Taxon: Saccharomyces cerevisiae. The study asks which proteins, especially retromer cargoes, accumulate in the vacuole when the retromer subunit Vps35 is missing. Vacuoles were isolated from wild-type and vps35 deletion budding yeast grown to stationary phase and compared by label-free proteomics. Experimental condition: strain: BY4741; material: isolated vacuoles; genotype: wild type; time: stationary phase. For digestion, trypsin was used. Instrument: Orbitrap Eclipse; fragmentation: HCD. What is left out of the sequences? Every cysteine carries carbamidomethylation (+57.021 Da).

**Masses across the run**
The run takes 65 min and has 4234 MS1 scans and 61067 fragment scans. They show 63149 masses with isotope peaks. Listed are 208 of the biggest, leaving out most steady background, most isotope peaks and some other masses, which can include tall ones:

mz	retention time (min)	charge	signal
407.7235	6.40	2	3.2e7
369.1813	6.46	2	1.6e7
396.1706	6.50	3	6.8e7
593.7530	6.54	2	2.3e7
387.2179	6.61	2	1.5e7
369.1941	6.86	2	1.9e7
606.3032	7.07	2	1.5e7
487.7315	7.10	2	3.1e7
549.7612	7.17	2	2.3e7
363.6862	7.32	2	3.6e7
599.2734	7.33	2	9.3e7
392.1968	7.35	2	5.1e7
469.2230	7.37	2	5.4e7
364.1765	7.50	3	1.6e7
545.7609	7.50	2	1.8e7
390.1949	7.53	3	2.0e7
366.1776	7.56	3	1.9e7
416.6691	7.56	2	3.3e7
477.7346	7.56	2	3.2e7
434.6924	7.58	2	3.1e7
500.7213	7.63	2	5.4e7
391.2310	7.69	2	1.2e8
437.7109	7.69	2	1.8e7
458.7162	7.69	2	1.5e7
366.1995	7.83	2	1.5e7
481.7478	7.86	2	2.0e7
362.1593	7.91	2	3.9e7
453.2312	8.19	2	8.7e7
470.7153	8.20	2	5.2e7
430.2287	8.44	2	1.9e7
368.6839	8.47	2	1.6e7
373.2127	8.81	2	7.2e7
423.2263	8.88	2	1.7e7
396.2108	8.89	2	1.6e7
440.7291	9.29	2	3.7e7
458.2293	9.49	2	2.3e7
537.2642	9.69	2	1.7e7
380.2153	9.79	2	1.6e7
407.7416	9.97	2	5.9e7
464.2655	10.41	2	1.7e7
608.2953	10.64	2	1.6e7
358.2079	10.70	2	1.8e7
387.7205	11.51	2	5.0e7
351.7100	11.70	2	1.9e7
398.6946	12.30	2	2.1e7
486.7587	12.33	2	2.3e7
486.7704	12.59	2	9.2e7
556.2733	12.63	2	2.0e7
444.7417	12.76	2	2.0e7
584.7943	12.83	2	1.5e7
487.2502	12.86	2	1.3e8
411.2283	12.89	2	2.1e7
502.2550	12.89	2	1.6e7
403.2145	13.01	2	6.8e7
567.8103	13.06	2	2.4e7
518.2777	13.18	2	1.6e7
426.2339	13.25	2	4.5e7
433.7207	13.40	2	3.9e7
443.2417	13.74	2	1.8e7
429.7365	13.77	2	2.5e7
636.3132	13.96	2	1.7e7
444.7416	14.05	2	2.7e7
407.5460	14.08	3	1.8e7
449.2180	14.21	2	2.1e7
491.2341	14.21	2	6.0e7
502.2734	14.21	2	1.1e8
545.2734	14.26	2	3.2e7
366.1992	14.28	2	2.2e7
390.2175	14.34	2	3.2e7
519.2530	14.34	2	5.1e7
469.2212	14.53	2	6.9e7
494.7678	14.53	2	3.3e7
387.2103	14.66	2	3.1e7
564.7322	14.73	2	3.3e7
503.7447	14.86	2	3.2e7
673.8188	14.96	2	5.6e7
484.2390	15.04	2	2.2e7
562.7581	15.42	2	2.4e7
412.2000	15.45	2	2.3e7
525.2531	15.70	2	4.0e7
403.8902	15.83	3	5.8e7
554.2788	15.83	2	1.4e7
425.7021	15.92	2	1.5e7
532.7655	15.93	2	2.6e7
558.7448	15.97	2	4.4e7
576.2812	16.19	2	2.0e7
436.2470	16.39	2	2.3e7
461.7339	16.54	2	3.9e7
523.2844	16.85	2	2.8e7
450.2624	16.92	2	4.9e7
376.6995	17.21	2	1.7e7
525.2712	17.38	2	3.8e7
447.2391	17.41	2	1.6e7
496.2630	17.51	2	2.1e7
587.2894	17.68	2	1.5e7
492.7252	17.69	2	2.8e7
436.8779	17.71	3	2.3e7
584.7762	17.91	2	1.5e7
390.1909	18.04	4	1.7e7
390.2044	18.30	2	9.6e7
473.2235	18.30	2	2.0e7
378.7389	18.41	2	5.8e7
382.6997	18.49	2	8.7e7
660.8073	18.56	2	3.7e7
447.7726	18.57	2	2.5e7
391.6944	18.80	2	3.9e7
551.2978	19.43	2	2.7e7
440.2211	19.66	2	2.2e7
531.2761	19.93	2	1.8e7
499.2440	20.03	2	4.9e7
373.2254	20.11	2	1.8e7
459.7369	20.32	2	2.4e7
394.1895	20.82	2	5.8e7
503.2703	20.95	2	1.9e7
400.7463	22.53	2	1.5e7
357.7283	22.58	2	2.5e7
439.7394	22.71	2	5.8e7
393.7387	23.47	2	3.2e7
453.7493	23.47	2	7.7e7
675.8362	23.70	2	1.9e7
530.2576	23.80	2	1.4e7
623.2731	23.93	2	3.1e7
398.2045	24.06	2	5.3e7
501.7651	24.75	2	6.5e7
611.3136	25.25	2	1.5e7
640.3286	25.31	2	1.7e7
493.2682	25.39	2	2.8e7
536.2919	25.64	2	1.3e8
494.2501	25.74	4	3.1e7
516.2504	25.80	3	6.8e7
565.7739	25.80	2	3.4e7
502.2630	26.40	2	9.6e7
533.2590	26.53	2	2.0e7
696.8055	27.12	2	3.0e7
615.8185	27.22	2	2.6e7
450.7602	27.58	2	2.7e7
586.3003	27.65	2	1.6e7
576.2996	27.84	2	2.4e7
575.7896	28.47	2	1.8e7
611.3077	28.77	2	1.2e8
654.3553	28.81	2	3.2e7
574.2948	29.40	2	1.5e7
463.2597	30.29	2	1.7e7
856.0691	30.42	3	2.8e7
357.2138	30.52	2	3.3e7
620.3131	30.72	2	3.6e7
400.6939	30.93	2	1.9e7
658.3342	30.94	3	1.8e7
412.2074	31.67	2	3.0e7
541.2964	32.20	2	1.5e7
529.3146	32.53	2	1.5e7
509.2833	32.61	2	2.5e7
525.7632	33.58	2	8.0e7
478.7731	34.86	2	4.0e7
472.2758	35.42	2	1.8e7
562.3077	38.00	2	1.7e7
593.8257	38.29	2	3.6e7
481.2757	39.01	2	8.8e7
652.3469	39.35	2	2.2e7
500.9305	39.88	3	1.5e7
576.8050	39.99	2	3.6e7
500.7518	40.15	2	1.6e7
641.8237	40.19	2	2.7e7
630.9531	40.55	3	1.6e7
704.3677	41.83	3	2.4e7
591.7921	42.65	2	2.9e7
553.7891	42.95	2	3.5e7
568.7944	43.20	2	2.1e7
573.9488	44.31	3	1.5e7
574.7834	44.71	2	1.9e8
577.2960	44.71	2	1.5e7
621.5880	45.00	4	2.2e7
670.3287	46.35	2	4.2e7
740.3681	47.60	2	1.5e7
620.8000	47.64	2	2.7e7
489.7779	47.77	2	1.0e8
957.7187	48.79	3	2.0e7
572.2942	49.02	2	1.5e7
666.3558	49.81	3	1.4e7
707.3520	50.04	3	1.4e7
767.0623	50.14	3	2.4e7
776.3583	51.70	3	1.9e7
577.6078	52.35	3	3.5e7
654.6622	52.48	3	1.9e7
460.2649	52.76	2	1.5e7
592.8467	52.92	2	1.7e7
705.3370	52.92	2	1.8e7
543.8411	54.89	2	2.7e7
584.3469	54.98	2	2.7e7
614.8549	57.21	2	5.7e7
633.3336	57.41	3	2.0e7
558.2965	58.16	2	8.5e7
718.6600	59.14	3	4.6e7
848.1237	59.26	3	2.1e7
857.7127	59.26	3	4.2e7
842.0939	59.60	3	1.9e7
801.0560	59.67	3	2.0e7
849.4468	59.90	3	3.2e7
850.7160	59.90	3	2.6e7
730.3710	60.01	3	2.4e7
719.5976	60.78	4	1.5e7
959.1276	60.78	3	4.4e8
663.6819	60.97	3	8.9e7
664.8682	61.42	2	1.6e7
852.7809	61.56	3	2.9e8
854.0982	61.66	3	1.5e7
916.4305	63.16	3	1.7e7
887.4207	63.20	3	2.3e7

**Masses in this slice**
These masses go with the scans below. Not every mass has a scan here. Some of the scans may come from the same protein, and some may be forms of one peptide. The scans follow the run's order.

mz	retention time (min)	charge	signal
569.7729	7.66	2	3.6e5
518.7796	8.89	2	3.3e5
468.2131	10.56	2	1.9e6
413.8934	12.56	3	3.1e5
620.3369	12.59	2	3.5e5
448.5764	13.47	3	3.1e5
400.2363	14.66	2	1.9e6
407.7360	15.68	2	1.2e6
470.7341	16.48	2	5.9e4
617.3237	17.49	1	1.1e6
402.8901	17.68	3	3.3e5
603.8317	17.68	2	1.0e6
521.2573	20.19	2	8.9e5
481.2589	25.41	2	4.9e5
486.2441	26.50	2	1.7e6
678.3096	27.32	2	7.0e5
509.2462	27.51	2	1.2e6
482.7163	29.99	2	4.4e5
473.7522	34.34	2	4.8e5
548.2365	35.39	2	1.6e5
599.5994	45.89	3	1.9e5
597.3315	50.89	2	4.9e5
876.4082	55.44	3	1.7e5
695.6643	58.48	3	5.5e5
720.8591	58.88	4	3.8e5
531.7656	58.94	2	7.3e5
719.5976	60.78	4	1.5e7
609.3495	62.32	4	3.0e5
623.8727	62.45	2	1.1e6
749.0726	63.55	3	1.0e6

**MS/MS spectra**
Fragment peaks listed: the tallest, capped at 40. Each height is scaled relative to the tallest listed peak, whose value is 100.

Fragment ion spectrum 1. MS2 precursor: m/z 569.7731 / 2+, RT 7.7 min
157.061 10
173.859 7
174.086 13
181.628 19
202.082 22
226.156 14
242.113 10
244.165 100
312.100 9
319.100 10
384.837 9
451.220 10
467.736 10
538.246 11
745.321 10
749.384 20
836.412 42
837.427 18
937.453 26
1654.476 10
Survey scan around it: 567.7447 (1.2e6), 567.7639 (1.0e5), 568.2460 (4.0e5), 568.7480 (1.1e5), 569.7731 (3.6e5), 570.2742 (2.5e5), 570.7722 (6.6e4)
Putative peptide: NSTSSM(ox)TAVPK
Assignment confidence: strong, 90%
Not ruled out: none
Marked peaks:
ion	m/z
y2	244.17
y8	836.41
y9	937.45
b2	202.08
y7	749.38
y2-18	226.16
a2	174.09

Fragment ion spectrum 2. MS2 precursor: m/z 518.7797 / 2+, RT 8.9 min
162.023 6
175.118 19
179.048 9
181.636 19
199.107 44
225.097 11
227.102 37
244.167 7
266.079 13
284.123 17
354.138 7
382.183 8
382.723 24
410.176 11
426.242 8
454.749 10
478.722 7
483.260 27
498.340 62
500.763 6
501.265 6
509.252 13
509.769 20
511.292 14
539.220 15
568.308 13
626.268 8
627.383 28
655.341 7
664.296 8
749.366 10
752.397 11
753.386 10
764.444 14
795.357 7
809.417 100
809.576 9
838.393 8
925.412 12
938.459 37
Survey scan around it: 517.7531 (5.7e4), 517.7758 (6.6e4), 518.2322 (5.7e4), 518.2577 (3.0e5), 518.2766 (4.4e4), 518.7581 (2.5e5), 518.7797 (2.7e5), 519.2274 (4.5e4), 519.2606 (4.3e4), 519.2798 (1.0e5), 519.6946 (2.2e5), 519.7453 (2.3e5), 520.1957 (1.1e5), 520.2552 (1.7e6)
Putative peptide: AGGSHEPIIR
Assignment confidence: strong, 85%
Not ruled out: AGGSHEPLIR - very weak, 10%
Leucine and isoleucine cannot be told apart here.
Marked peaks for the first candidate:
ion	m/z
y4	498.34
y5	627.38
y9(2+)	483.26
y6(2+)	382.72
parent-18(2+)	509.77
y1	175.12
b6	539.22
y6	764.44
b5	410.18
y8(2+)	454.75
b8	749.37
a5	382.18
y7(2+)	426.24
int(SHE)	354.14

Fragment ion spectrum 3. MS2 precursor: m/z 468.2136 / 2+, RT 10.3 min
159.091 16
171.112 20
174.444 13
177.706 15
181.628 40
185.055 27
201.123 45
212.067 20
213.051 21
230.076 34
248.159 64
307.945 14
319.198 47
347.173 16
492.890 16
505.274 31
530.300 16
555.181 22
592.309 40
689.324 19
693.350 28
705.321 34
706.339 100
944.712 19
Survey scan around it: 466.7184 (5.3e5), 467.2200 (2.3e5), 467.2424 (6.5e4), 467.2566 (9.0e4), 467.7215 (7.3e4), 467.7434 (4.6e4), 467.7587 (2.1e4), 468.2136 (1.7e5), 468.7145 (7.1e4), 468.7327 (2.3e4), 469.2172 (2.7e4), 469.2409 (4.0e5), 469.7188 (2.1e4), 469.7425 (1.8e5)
Putative peptide: DNNSWATK
Assignment confidence: very strong, 99%
Not ruled out: none
Marked peaks:
ion	m/z
y6	706.34
y2	248.16
y3	319.20
y5	592.31
b2	230.08
y4	505.27
b2-17	213.05
b2-18	212.07
y6-17	689.32
W immonium	159.09

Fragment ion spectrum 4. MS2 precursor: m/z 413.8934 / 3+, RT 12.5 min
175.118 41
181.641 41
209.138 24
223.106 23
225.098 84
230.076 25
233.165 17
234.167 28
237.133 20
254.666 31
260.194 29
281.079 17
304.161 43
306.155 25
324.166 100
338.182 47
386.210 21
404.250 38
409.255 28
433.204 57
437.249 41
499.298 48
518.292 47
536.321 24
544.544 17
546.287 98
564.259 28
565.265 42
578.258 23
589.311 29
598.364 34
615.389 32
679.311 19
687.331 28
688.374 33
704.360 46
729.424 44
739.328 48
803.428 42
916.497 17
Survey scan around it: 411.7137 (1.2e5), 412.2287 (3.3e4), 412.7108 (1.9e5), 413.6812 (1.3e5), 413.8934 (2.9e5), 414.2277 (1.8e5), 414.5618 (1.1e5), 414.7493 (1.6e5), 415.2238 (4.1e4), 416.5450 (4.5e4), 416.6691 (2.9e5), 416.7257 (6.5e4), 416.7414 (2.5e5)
Putative peptide: VSHIVGENGSIK
Assignment confidence: very strong, 99%
Not ruled out: none
Marked peaks:
ion	m/z
b3	324.17
int(SHI)	338.18
y5	518.29
y7	704.36
y8	803.43
b4	437.25
y4	404.25
y2	260.19
y7-17	687.33
a4	409.26
b3-18	306.16
b5	536.32
y9	916.50

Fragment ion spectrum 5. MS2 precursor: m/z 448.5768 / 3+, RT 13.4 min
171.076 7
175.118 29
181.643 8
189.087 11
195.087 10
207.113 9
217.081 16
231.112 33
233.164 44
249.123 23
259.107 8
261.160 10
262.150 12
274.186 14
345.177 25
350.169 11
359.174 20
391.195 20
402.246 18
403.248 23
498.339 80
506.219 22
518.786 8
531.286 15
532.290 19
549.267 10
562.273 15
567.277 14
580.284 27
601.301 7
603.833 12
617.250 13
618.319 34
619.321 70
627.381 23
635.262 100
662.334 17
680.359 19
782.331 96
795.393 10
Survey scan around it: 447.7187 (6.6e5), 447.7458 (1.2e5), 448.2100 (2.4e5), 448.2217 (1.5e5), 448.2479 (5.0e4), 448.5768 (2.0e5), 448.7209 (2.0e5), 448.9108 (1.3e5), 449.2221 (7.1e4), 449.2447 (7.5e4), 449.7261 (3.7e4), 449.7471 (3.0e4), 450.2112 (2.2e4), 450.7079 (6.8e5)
Against scan 2, the neutral mass is about 307.16 Da heavier. The peaks in common include that scan's y1, y4 and y5.
Putative peptide: HGLAGGSHEPIIR
Assignment confidence: strong, 85%
Not ruled out: HGLAGGSHEPLIR - very weak, 10%
Leucine and isoleucine cannot be told apart here.
Marked peaks for the first candidate:
ion	m/z
y4	498.34
y1	175.12
b7	580.28
y5	627.38
b8(2+)	359.17
b7-18	562.27
y12(2+)	603.83
b8-18(2+)	350.17
b2	195.09

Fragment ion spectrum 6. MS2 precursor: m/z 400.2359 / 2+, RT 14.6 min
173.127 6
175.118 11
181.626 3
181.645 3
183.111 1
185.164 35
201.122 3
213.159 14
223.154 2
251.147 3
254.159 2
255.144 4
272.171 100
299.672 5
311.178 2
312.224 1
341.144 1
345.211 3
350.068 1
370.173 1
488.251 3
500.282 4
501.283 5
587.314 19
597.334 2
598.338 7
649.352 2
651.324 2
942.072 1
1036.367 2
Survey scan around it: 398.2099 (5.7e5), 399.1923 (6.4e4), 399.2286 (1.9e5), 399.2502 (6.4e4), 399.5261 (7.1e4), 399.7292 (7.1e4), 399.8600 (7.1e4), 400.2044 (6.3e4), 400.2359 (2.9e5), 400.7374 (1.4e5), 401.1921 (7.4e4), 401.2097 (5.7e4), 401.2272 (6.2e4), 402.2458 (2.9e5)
Putative peptide: VIVTDPR
Assignment confidence: strong, 90%
Not ruled out: none
Marked peaks:
ion	m/z
y2	272.17
a2	185.16
y5	587.31
b2	213.16
y1	175.12
int(VT-28)	173.13
y2-17	255.14
int(VT)	201.12
y4	488.25
y2-18	254.16
int(VT-18)	183.11
y3-17	370.17
b3	312.22

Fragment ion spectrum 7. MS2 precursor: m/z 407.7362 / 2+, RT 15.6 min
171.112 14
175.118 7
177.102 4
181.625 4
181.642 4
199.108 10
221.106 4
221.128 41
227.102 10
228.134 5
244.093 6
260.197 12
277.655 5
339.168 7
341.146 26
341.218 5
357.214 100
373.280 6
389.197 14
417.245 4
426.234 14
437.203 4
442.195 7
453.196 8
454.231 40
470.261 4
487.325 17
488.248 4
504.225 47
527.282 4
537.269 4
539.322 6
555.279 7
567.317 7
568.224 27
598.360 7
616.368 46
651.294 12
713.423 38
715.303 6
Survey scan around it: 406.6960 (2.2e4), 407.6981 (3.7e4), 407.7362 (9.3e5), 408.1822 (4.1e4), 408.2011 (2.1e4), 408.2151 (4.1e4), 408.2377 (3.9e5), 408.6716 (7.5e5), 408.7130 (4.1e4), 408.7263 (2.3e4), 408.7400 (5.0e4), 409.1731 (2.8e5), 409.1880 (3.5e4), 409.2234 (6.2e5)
Putative peptide: TPENLIK
Assignment confidence: very strong, 99%
Not ruled out: none
Marked peaks:
ion	m/z
y6(2+)	357.21
y5	616.37
int(PENL)	454.23
y6	713.42
int(PEN)	341.15
y4	487.33
a2	171.11
y2	260.20
b2	199.11
int(PE)	227.10
int(PENLI)	567.32
y5-18	598.36
b4	442.20
b5	555.28
int(EN)	244.09
y3	373.28
int(NL)	228.13
int(NLI)	341.22
b5-18	537.27
int(ENLI)	470.26
a5	527.28

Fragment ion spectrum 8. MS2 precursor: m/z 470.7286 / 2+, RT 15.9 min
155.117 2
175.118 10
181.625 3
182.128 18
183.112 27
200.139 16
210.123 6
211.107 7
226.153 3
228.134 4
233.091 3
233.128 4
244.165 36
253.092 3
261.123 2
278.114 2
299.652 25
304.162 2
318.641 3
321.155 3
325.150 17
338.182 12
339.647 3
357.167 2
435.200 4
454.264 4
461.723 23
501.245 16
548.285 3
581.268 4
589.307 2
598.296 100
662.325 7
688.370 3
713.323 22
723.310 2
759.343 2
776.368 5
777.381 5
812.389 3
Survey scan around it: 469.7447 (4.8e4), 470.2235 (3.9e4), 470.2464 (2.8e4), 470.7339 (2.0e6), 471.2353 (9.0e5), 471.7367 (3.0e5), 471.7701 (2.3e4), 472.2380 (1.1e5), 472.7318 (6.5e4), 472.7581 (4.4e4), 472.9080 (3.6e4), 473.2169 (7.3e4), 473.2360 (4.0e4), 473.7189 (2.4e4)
Putative peptide: QVDPYYR
Assignment confidence: very strong, 99%
Not ruled out: none
Marked peaks:
ion	m/z
y4	598.30
y4(2+)	299.65
parent-18(2+)	461.72
y5	713.32
b3-18	325.15
a2	200.14
y3	501.25
y2	338.18
y1	175.12
b2-17	211.11
b2-18	210.12
y4-17	581.27
int(PY-28)	233.13
b2	228.13
y2-17	321.16
y6	812.39
int(PY)	261.12
y5(2+)	357.17
Probable co-eluting peptide: YNNLMER (2+), giving b2 278.11, y2 304.16, y3 435.20, y4 548.29, y5 662.33, y6 776.37

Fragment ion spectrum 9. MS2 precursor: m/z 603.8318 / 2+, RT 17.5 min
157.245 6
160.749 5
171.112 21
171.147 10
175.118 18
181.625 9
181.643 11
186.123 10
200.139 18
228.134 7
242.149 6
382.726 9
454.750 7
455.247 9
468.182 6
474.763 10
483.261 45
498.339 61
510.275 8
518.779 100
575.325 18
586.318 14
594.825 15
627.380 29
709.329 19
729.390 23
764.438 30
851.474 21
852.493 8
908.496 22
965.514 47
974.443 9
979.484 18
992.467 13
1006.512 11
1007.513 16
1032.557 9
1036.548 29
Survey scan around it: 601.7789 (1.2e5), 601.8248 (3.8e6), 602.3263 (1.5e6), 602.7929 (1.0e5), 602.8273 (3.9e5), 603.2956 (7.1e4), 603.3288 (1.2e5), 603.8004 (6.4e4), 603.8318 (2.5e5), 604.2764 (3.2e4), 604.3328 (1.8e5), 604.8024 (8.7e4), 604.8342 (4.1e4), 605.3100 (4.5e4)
Compared with scan 5, the neutral mass is about 137.06 Da lighter. Shared peaks include scan 5's y1, y4 and y5.
Putative peptide: GLAGGSHEPIIR
Assignment confidence: strong, 85%
Not ruled out: GLAGGSHEPLIR - very weak, 10%
Leucine and isoleucine cannot be told apart here.
Marked peaks for the first candidate:
ion	m/z
y10(2+)	518.78
y4	498.34
y9	965.51
y9(2+)	483.26
y6	764.44
y10	1036.55
y5	627.38
y8	908.50
b2	171.11
y7	851.47
b8	709.33
y11(2+)	575.33
y1	175.12
parent-18(2+)	594.83
y6(2+)	382.73
b11	1032.56
y10-17(2+)	510.28
y8(2+)	454.75
b3	242.15

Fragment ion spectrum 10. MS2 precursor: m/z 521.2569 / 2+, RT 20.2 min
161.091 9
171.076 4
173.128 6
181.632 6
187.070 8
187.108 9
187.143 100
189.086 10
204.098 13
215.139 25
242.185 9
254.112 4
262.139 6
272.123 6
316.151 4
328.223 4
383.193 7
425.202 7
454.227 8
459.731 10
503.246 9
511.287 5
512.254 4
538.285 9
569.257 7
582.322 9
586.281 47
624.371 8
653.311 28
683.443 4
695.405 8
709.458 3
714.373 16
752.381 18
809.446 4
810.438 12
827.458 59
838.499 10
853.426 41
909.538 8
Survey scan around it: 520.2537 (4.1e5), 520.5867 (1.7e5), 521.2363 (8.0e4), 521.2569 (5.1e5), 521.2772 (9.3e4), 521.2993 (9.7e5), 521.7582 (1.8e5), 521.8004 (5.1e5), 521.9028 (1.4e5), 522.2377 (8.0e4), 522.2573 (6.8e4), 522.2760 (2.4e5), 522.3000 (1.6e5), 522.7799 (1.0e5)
Putative peptide: STTVDLYDK
Assignment confidence: very strong, 99%
Not ruled out: none
Marked peaks:
ion	m/z
y7	853.43
y5	653.31
y6	752.38
b2	189.09
y4	538.29
a2	161.09
y3	425.20
b3-18	272.12
y2	262.14
b2-18	171.08
int(TVD)	316.15
parent-18(2+)	512.25

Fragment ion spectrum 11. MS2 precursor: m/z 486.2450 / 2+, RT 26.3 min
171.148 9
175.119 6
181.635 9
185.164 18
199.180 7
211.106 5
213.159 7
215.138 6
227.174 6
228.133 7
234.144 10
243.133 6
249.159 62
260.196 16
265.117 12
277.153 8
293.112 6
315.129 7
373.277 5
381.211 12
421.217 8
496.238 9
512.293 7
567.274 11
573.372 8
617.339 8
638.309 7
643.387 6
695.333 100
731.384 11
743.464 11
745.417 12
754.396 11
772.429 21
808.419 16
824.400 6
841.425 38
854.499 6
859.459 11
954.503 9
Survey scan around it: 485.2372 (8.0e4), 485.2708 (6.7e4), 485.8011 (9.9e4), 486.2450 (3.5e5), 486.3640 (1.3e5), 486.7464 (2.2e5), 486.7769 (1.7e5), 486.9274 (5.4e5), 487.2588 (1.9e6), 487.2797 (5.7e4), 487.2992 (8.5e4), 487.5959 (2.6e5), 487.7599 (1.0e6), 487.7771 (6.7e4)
Putative peptide: YLGAADFSK
Assignment confidence: very strong, 99%
Not ruled out: none
Marked peaks:
ion	m/z
y7	695.33
a2	249.16
y8	808.42
y3	381.21
y5	567.27
y2	234.14
y4	496.24
b2	277.15
y6	638.31
int(GAAD)	315.13

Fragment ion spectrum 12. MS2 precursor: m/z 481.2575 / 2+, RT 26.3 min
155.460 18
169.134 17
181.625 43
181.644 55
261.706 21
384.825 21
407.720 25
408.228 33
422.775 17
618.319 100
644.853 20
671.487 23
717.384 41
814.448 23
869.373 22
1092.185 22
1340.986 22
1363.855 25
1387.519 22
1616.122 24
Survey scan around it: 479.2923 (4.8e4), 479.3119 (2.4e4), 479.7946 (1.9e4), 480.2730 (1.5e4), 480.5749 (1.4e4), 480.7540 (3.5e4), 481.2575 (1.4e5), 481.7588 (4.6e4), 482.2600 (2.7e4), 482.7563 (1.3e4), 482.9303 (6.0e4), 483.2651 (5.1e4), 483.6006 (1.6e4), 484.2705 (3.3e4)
Putative peptide: FPVSELNR
Assignment confidence: strong, 90%
Not ruled out: none
Marked peaks:
ion	m/z
y5	618.32
y6	717.38
y7(2+)	407.72
y7	814.45

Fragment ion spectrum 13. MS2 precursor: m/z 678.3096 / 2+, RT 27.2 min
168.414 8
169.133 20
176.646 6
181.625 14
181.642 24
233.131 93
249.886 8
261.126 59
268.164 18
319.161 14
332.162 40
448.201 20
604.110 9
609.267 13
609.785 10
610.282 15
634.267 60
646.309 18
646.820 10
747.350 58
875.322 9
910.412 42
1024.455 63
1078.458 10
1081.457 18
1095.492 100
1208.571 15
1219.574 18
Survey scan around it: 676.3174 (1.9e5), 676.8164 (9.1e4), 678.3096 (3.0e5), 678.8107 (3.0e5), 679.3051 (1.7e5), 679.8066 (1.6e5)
Putative peptide: M(ox)LANYLGEEGDK
Assignment confidence: very strong, 99%
Not ruled out: none
Marked peaks:
ion	m/z
y10	1095.49
a2	233.13
y9	1024.46
y6	634.27
b2	261.13
y7	747.35
y8	910.41
b3	332.16
y4	448.20
b3-64	268.16
parent-64(2+)	646.31
y11	1208.57
y3	319.16
b5	609.27
y10-17	1078.46

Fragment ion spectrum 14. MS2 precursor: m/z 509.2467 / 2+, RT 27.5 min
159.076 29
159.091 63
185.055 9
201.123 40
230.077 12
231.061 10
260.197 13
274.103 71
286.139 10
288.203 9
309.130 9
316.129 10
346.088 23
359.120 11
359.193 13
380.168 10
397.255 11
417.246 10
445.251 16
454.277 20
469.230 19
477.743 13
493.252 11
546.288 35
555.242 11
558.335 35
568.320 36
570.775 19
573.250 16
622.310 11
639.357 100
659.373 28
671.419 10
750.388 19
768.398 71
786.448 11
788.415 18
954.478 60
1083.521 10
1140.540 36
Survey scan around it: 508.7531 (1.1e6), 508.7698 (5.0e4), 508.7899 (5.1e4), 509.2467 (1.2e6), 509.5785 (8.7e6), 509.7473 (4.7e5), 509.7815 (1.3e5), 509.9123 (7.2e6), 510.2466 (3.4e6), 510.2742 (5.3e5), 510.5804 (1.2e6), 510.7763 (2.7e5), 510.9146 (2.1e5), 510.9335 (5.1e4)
Putative peptide: DNELEELR
Assignment confidence: strong, 90%
Not ruled out: none
Marked peaks:
ion	m/z
y4	546.29
y5	659.37
y6	788.42
b2	230.08
b3	359.12
y3	417.25
y2	288.20

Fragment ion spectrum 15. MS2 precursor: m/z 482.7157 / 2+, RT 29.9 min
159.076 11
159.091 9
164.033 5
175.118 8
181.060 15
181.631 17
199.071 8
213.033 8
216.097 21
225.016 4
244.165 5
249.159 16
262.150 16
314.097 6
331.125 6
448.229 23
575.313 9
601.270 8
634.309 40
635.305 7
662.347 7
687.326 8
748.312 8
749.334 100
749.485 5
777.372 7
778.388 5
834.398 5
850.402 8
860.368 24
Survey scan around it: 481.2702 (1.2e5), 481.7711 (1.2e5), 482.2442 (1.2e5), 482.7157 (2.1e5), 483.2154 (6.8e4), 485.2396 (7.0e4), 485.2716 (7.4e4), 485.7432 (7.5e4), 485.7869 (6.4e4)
Putative peptide: SQDWWSR
Assignment confidence: very strong, 99%
Not ruled out: none
Marked peaks:
ion	m/z
y5	749.33
y4	634.31
y6-17	860.37
y3	448.23
b2	216.10
y2	262.15
W immonium	159.09
y1	175.12
b2-17	199.07
b3	331.13
b3-17	314.10

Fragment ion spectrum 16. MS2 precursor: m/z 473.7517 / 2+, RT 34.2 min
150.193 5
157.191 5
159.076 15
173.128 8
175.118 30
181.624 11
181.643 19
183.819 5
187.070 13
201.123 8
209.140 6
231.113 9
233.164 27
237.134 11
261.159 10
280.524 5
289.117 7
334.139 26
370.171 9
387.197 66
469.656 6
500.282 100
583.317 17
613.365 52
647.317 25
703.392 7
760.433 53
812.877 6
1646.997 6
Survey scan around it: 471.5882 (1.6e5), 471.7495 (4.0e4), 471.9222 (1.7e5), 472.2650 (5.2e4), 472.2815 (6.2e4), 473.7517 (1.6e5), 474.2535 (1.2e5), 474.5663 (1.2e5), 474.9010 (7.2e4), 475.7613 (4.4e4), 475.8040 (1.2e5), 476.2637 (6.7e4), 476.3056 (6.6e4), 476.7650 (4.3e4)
Putative peptide: GEFILPDR
Assignment confidence: very strong, 99%
Not ruled out: none
Marked peaks:
ion	m/z
y4	500.28
y3	387.20
y6	760.43
y5	613.37
y1	175.12
int(FI-28)	233.16
b3	334.14
a2	159.08
b2	187.07
int(FI)	261.16
y3-17	370.17

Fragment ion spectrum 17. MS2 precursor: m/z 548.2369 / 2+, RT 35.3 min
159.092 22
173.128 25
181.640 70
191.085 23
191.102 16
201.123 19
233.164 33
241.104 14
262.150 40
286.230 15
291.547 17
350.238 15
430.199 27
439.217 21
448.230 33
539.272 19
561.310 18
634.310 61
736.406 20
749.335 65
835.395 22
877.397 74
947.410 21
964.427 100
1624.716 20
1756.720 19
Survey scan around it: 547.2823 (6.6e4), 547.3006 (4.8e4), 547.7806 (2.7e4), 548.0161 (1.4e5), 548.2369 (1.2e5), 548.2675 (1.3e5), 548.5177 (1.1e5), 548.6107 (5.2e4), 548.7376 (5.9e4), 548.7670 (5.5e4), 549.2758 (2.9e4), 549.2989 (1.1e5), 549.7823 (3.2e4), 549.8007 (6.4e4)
Against scan 15, this peptide measures about 131.04 Da heavier. The peaks in common include scan 15's y2, y3, y4 and y5.
Putative peptide: MSQDWWSR
Assignment confidence: very strong, 99%
Not ruled out: none
Marked peaks:
ion	m/z
y7	964.43
y6	877.40
y5	749.34
y4	634.31
y2	262.15
y3	448.23
y6-18(2+)	430.20
a2	191.09
W immonium	159.09

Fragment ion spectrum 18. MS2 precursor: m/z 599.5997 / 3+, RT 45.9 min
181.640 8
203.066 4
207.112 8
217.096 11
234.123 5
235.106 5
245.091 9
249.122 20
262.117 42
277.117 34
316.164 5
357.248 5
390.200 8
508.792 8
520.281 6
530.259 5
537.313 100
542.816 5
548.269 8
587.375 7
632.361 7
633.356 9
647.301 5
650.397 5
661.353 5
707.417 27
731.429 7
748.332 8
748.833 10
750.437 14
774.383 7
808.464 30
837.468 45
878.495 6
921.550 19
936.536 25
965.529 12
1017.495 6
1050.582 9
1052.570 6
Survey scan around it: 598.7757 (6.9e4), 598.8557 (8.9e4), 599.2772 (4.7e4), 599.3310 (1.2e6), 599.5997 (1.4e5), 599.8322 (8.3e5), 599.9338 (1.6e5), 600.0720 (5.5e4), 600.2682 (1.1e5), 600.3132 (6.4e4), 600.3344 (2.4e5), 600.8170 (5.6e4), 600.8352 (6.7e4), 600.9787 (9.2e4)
Putative peptide: SDVSDFEGWGHEYIR
Assignment confidence: moderate, 80%
Not ruled out: none
Marked peaks:
ion	m/z
y12(2+) 13C	748.83
y12(2+)	748.33
y6	774.38
y8	1017.50
y10(2+)	647.30
b2	203.07

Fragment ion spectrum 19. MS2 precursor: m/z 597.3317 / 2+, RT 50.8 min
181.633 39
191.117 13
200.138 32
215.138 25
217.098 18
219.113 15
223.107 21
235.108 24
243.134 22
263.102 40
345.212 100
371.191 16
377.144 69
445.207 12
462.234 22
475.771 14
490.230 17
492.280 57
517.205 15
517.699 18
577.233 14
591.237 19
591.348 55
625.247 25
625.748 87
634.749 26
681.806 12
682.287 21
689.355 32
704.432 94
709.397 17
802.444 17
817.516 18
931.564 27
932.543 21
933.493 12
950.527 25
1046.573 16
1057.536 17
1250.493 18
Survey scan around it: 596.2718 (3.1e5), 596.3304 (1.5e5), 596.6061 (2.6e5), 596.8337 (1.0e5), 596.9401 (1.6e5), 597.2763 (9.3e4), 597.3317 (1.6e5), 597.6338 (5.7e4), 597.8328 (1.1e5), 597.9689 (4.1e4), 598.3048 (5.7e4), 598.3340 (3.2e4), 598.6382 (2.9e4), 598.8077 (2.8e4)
Putative peptide: FDNIIVFPTK
Assignment confidence: very strong, 99%
Not ruled out: none
Marked peaks:
ion	m/z
y3	345.21
y6	704.43
b3	377.14
y4	492.28
y5	591.35
b2	263.10
y8	931.56
a2	235.11
a4	462.23
y7	817.52
b4	490.23

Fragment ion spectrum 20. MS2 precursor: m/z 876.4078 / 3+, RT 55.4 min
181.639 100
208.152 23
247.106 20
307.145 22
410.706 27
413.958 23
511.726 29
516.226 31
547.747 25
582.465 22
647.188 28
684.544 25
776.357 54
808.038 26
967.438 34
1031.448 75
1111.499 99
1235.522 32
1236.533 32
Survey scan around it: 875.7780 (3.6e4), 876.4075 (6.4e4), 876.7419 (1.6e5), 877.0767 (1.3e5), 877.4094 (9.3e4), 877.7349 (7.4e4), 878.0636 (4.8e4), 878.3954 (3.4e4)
Putative peptide: REFDEVYTAPALGFPNAM(ox)EYYK
Assignment confidence: weak, 60%
Not ruled out: none
Marked peaks:
ion	m/z
b9	1111.50
y8	1031.45
b6	776.36
y17-17(2+)	967.44
y10 13C	1236.53
y10	1235.52
y8(2+)	516.23
b8-18(2+)	511.73
b9-17(2+)	547.75

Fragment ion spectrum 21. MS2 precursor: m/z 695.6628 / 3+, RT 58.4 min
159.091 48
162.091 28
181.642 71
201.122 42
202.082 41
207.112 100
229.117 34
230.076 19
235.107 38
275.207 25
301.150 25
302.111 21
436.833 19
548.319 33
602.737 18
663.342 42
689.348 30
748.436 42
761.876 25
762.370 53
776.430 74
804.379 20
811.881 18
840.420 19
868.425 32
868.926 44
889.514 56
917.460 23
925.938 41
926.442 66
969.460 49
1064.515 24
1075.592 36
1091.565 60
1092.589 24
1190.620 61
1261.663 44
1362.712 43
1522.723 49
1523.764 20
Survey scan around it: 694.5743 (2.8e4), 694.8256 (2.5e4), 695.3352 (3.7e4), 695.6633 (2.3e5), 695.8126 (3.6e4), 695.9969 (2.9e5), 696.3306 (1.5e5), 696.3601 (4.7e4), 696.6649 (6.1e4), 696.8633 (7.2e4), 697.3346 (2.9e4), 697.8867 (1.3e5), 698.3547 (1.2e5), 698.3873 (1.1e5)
Putative peptide: FSDGGVCTADWLIDSWKK
Assignment confidence: very strong, 99%
Not ruled out: none
Marked peaks:
ion	m/z
a2	207.11
y6	776.43
y16(2+) 13C	926.44
y9	1190.62
y7	889.51
y12	1522.72
y17(2+)	969.46
W immonium	159.09
y10	1261.66
y15(2+) 13C	868.93
y11	1362.71
y5	663.34
int(ID-28)	201.12
y16(2+)	925.94
b2	235.11
y8	1075.59
int(ID)	229.12
y4	548.32
y15(2+)	868.43
y12(2+)	761.88
y2	275.21
int(DW)	302.11
int(DGG)	230.08

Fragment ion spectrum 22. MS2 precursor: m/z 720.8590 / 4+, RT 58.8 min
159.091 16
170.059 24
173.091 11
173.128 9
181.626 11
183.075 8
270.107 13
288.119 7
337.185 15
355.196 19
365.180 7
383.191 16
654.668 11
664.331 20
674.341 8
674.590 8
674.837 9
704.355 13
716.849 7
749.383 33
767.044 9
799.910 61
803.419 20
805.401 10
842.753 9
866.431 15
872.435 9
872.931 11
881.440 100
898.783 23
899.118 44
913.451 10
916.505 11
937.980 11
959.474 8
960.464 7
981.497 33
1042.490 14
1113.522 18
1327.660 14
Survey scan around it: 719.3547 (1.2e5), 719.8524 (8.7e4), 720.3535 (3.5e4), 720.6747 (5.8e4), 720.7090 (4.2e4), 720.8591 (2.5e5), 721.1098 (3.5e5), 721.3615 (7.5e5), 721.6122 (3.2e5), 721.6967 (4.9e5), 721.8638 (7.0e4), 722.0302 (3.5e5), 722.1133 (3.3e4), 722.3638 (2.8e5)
Against scan 4, this peptide measures about 1640.75 Da heavier. The peaks in common include scan 4's y7, y8 and y9.
Putative peptide: WPAINPFHWGYNGTVSHIVGENGSIK
Assignment confidence: strong, 90%
Not ruled out: none
Marked peaks:
ion	m/z
y25(3+) 13C	899.12
y25(3+)	898.78
y8	803.42
W immonium	159.09
y17(2+)	866.43
y7	704.36
y9	916.51
y23(3+)	842.75
y25(4+) 13C2	674.84
y21(3+)	767.04
y18(2+)	959.47
y25(4+)	674.34
y25(4+) 13C	674.59

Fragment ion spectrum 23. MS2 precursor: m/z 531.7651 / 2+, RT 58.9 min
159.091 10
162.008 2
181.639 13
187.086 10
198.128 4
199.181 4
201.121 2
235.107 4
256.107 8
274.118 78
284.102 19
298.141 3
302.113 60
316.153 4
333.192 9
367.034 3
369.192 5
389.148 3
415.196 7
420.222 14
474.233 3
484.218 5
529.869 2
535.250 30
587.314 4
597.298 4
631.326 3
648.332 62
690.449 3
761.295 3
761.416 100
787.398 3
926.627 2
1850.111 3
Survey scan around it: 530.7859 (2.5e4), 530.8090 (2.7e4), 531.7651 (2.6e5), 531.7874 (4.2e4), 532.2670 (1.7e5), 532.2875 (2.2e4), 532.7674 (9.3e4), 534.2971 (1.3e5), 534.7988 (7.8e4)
Putative peptide: DWLIDSWK
Assignment confidence: very strong, 99%
Not ruled out: none
Marked peaks:
ion	m/z
y6	761.42
a2	274.12
y5	648.33
b2	302.11
y4	535.25
b2-18	284.10
y3	420.22
W immonium	159.09
y2	333.19
b3	415.20

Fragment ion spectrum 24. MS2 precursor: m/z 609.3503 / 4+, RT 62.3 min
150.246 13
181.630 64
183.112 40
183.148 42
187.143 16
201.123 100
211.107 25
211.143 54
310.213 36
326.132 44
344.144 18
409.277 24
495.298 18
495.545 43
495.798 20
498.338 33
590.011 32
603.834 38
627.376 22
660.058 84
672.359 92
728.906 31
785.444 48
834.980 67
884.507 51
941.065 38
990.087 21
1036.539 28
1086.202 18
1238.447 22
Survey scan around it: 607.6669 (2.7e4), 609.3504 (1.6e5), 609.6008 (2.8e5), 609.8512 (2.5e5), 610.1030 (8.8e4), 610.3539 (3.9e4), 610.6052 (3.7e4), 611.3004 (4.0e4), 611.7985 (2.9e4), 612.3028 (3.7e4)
Against scan 5, this peptide measures about 1090.66 Da heavier. Shared peaks include that scan's y4, y5 and y12(2+).
Putative peptide: EVDLPLVVILHGLAGGSHEPIIR
Assignment confidence: very strong, 99%
Not ruled out: none
Marked peaks:
ion	m/z
a2	201.12
y13(2+)	672.36
y19(3+)	660.06
y16(2+)	834.98
int(LP)	211.14
y17(2+)	884.51
y15(2+)	785.44
b3-18	326.13
int(LP-28)	183.15
y18(2+)	941.07
y12(2+)	603.83
int(PLV)	310.21
y4	498.34
y17(3+)	590.01
y14(2+)	728.91
y10	1036.54
b2-18	211.11
int(PLVV)	409.28
y5	627.38
b3	344.14

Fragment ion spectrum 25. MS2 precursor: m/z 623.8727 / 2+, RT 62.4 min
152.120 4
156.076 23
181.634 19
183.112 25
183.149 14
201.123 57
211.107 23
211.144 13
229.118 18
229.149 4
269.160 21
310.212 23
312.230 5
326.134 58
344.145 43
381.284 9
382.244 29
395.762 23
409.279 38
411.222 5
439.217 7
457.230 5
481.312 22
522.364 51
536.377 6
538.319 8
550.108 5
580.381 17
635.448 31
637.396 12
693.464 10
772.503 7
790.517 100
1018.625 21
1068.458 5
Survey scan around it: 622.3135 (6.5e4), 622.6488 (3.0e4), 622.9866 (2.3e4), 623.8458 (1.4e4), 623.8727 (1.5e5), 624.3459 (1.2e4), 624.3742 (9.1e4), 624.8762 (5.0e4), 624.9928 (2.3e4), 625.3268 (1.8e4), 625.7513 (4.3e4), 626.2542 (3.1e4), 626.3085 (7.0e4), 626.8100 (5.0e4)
Putative peptide: EVDLPLVVILH
Assignment confidence: very strong, 99%
Not ruled out: none
Marked peaks:
ion	m/z
y7	790.52
b3-18	326.13
a2	201.12
int(PLVVI)	522.36
b3	344.15
int(PLVV)	409.28
int(PLVVIL)	635.45
y3	382.24
y1	156.08
b2-18	211.11
y7(2+)	395.76
int(PLV)	310.21
y4	481.31
y9	1018.63
y2	269.16
b2	229.12
y5	580.38
int(LP-28)	183.15
int(LP)	211.14
y6	693.46
b4-18	439.22
b4	457.23
int(LVV)	312.23

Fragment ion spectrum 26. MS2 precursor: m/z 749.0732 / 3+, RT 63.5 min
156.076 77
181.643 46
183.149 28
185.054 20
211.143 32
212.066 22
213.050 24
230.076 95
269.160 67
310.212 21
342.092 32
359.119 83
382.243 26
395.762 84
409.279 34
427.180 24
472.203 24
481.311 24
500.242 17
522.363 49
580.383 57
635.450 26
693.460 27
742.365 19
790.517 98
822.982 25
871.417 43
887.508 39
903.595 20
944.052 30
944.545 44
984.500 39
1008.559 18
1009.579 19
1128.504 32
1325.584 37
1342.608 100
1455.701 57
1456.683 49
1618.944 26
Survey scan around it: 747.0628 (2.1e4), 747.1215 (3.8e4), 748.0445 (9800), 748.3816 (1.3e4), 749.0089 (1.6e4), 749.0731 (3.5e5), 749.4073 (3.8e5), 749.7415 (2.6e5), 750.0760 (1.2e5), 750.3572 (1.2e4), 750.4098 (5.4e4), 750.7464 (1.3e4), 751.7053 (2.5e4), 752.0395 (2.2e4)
Compared with scan 25, this peptide measures about 998.47 Da heavier. Shared peaks include that scan's y1, y2, y3, y4, y5, y6, y7 and y7(2+). Shifted by that mass: that scan's b3 to 1342.61 (b11 here), b4 to 1455.70 (b12 here).
Putative peptide: DNELEELREVDLPLVVILH
Assignment confidence: very strong, 99%
Not ruled out: none
Marked peaks:
ion	m/z
b11	1342.61
y7	790.52
b2	230.08
y7(2+)	395.76
b3	359.12
y1	156.08
y2	269.16
b12	1455.70
y5	580.38
int(PLVVI)	522.36
y15(2+)	887.51
b11-17	1325.58
int(PLVV)	409.28
b9	1128.50
int(LP)	211.14
b3-17	342.09
y16(2+)	944.05
int(LP-28)	183.15
y6	693.46
int(PLVVIL)	635.45
y3	382.24
y14(2+)	822.98
b2-17	213.05
b4	472.20
y4	481.31
b2-18	212.07
int(PLV)	310.21
y8	903.60
y17(2+)	1008.56
b8(2+)	500.24

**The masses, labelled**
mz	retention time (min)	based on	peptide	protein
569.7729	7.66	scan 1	NSTSSM(ox)TAVPK	RPN1
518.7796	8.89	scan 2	AGGSHEPIIR	EHT1 (or a close relative)
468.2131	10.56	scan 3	DNNSWATK	EHT1
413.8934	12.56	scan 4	VSHIVGENGSIK	EHT1
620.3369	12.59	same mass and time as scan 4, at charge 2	VSHIVGENGSIK	EHT1
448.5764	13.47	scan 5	HGLAGGSHEPIIR	EHT1 (or a close relative)
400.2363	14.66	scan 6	VIVTDPR	RPS0B (or a close relative)
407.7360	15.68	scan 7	TPENLIK	EHT1
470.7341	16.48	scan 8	QVDPYYR	WBP1
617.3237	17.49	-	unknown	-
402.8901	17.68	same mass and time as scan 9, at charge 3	GLAGGSHEPIIR	EHT1 (or a close relative)
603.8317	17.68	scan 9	GLAGGSHEPIIR	EHT1 (or a close relative)
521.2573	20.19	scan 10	STTVDLYDK	WBP1
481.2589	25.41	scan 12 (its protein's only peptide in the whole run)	FPVSELNR	RSC30 (or a close relative) (rests on one peptide)
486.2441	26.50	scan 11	YLGAADFSK	EHT1
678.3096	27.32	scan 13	M(ox)LANYLGEEGDK	EHT1
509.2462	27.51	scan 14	DNELEELR	EHT1
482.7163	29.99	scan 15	SQDWWSR	EHT1
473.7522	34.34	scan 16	GEFILPDR	WBP1
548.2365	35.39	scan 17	MSQDWWSR	EHT1
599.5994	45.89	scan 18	SDVSDFEGWGHEYIR (uncertain)	RPN1, if the peptide is right
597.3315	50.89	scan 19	FDNIIVFPTK	WBP1
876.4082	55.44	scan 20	REFDEVYTAPALGFPNAM(ox)EYYK (uncertain)	EHT1, if the peptide is right
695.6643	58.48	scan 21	FSDGGVCTADWLIDSWKK	EHT1
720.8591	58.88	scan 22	WPAINPFHWGYNGTVSHIVGENGSIK	EHT1
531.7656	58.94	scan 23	DWLIDSWK	EHT1
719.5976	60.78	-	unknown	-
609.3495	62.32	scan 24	EVDLPLVVILHGLAGGSHEPIIR	EHT1
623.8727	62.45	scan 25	EVDLPLVVILH	EHT1
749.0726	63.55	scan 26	DNELEELREVDLPLVVILH	EHT1

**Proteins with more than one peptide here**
- Scans 2, 3, 4, 5, 7, 9, 11, 13, 14, 15, 17, 21, 22, 23, 24, 25 and 26: 17 peptides of Medium-chain fatty acid ethyl ester synthase/esterase 2 (EHT1, P38295). These scans cover residues 7-32, 76-84, 97-114, 154-184, 252-263, 285-292, 337-343 and 430-437 of its 451 residues. 3 of the peptides could also come from a close relative. Scan 20 may belong here too.
- Scans 8, 10, 16 and 19: 4 peptides of Dolichyl-diphosphooligosaccharide--protein glycosyltransferase subunit WBP1 (WBP1, P33767). These scans cover residues 63-71, 76-85, 318-324 and 342-349 of its 430 residues.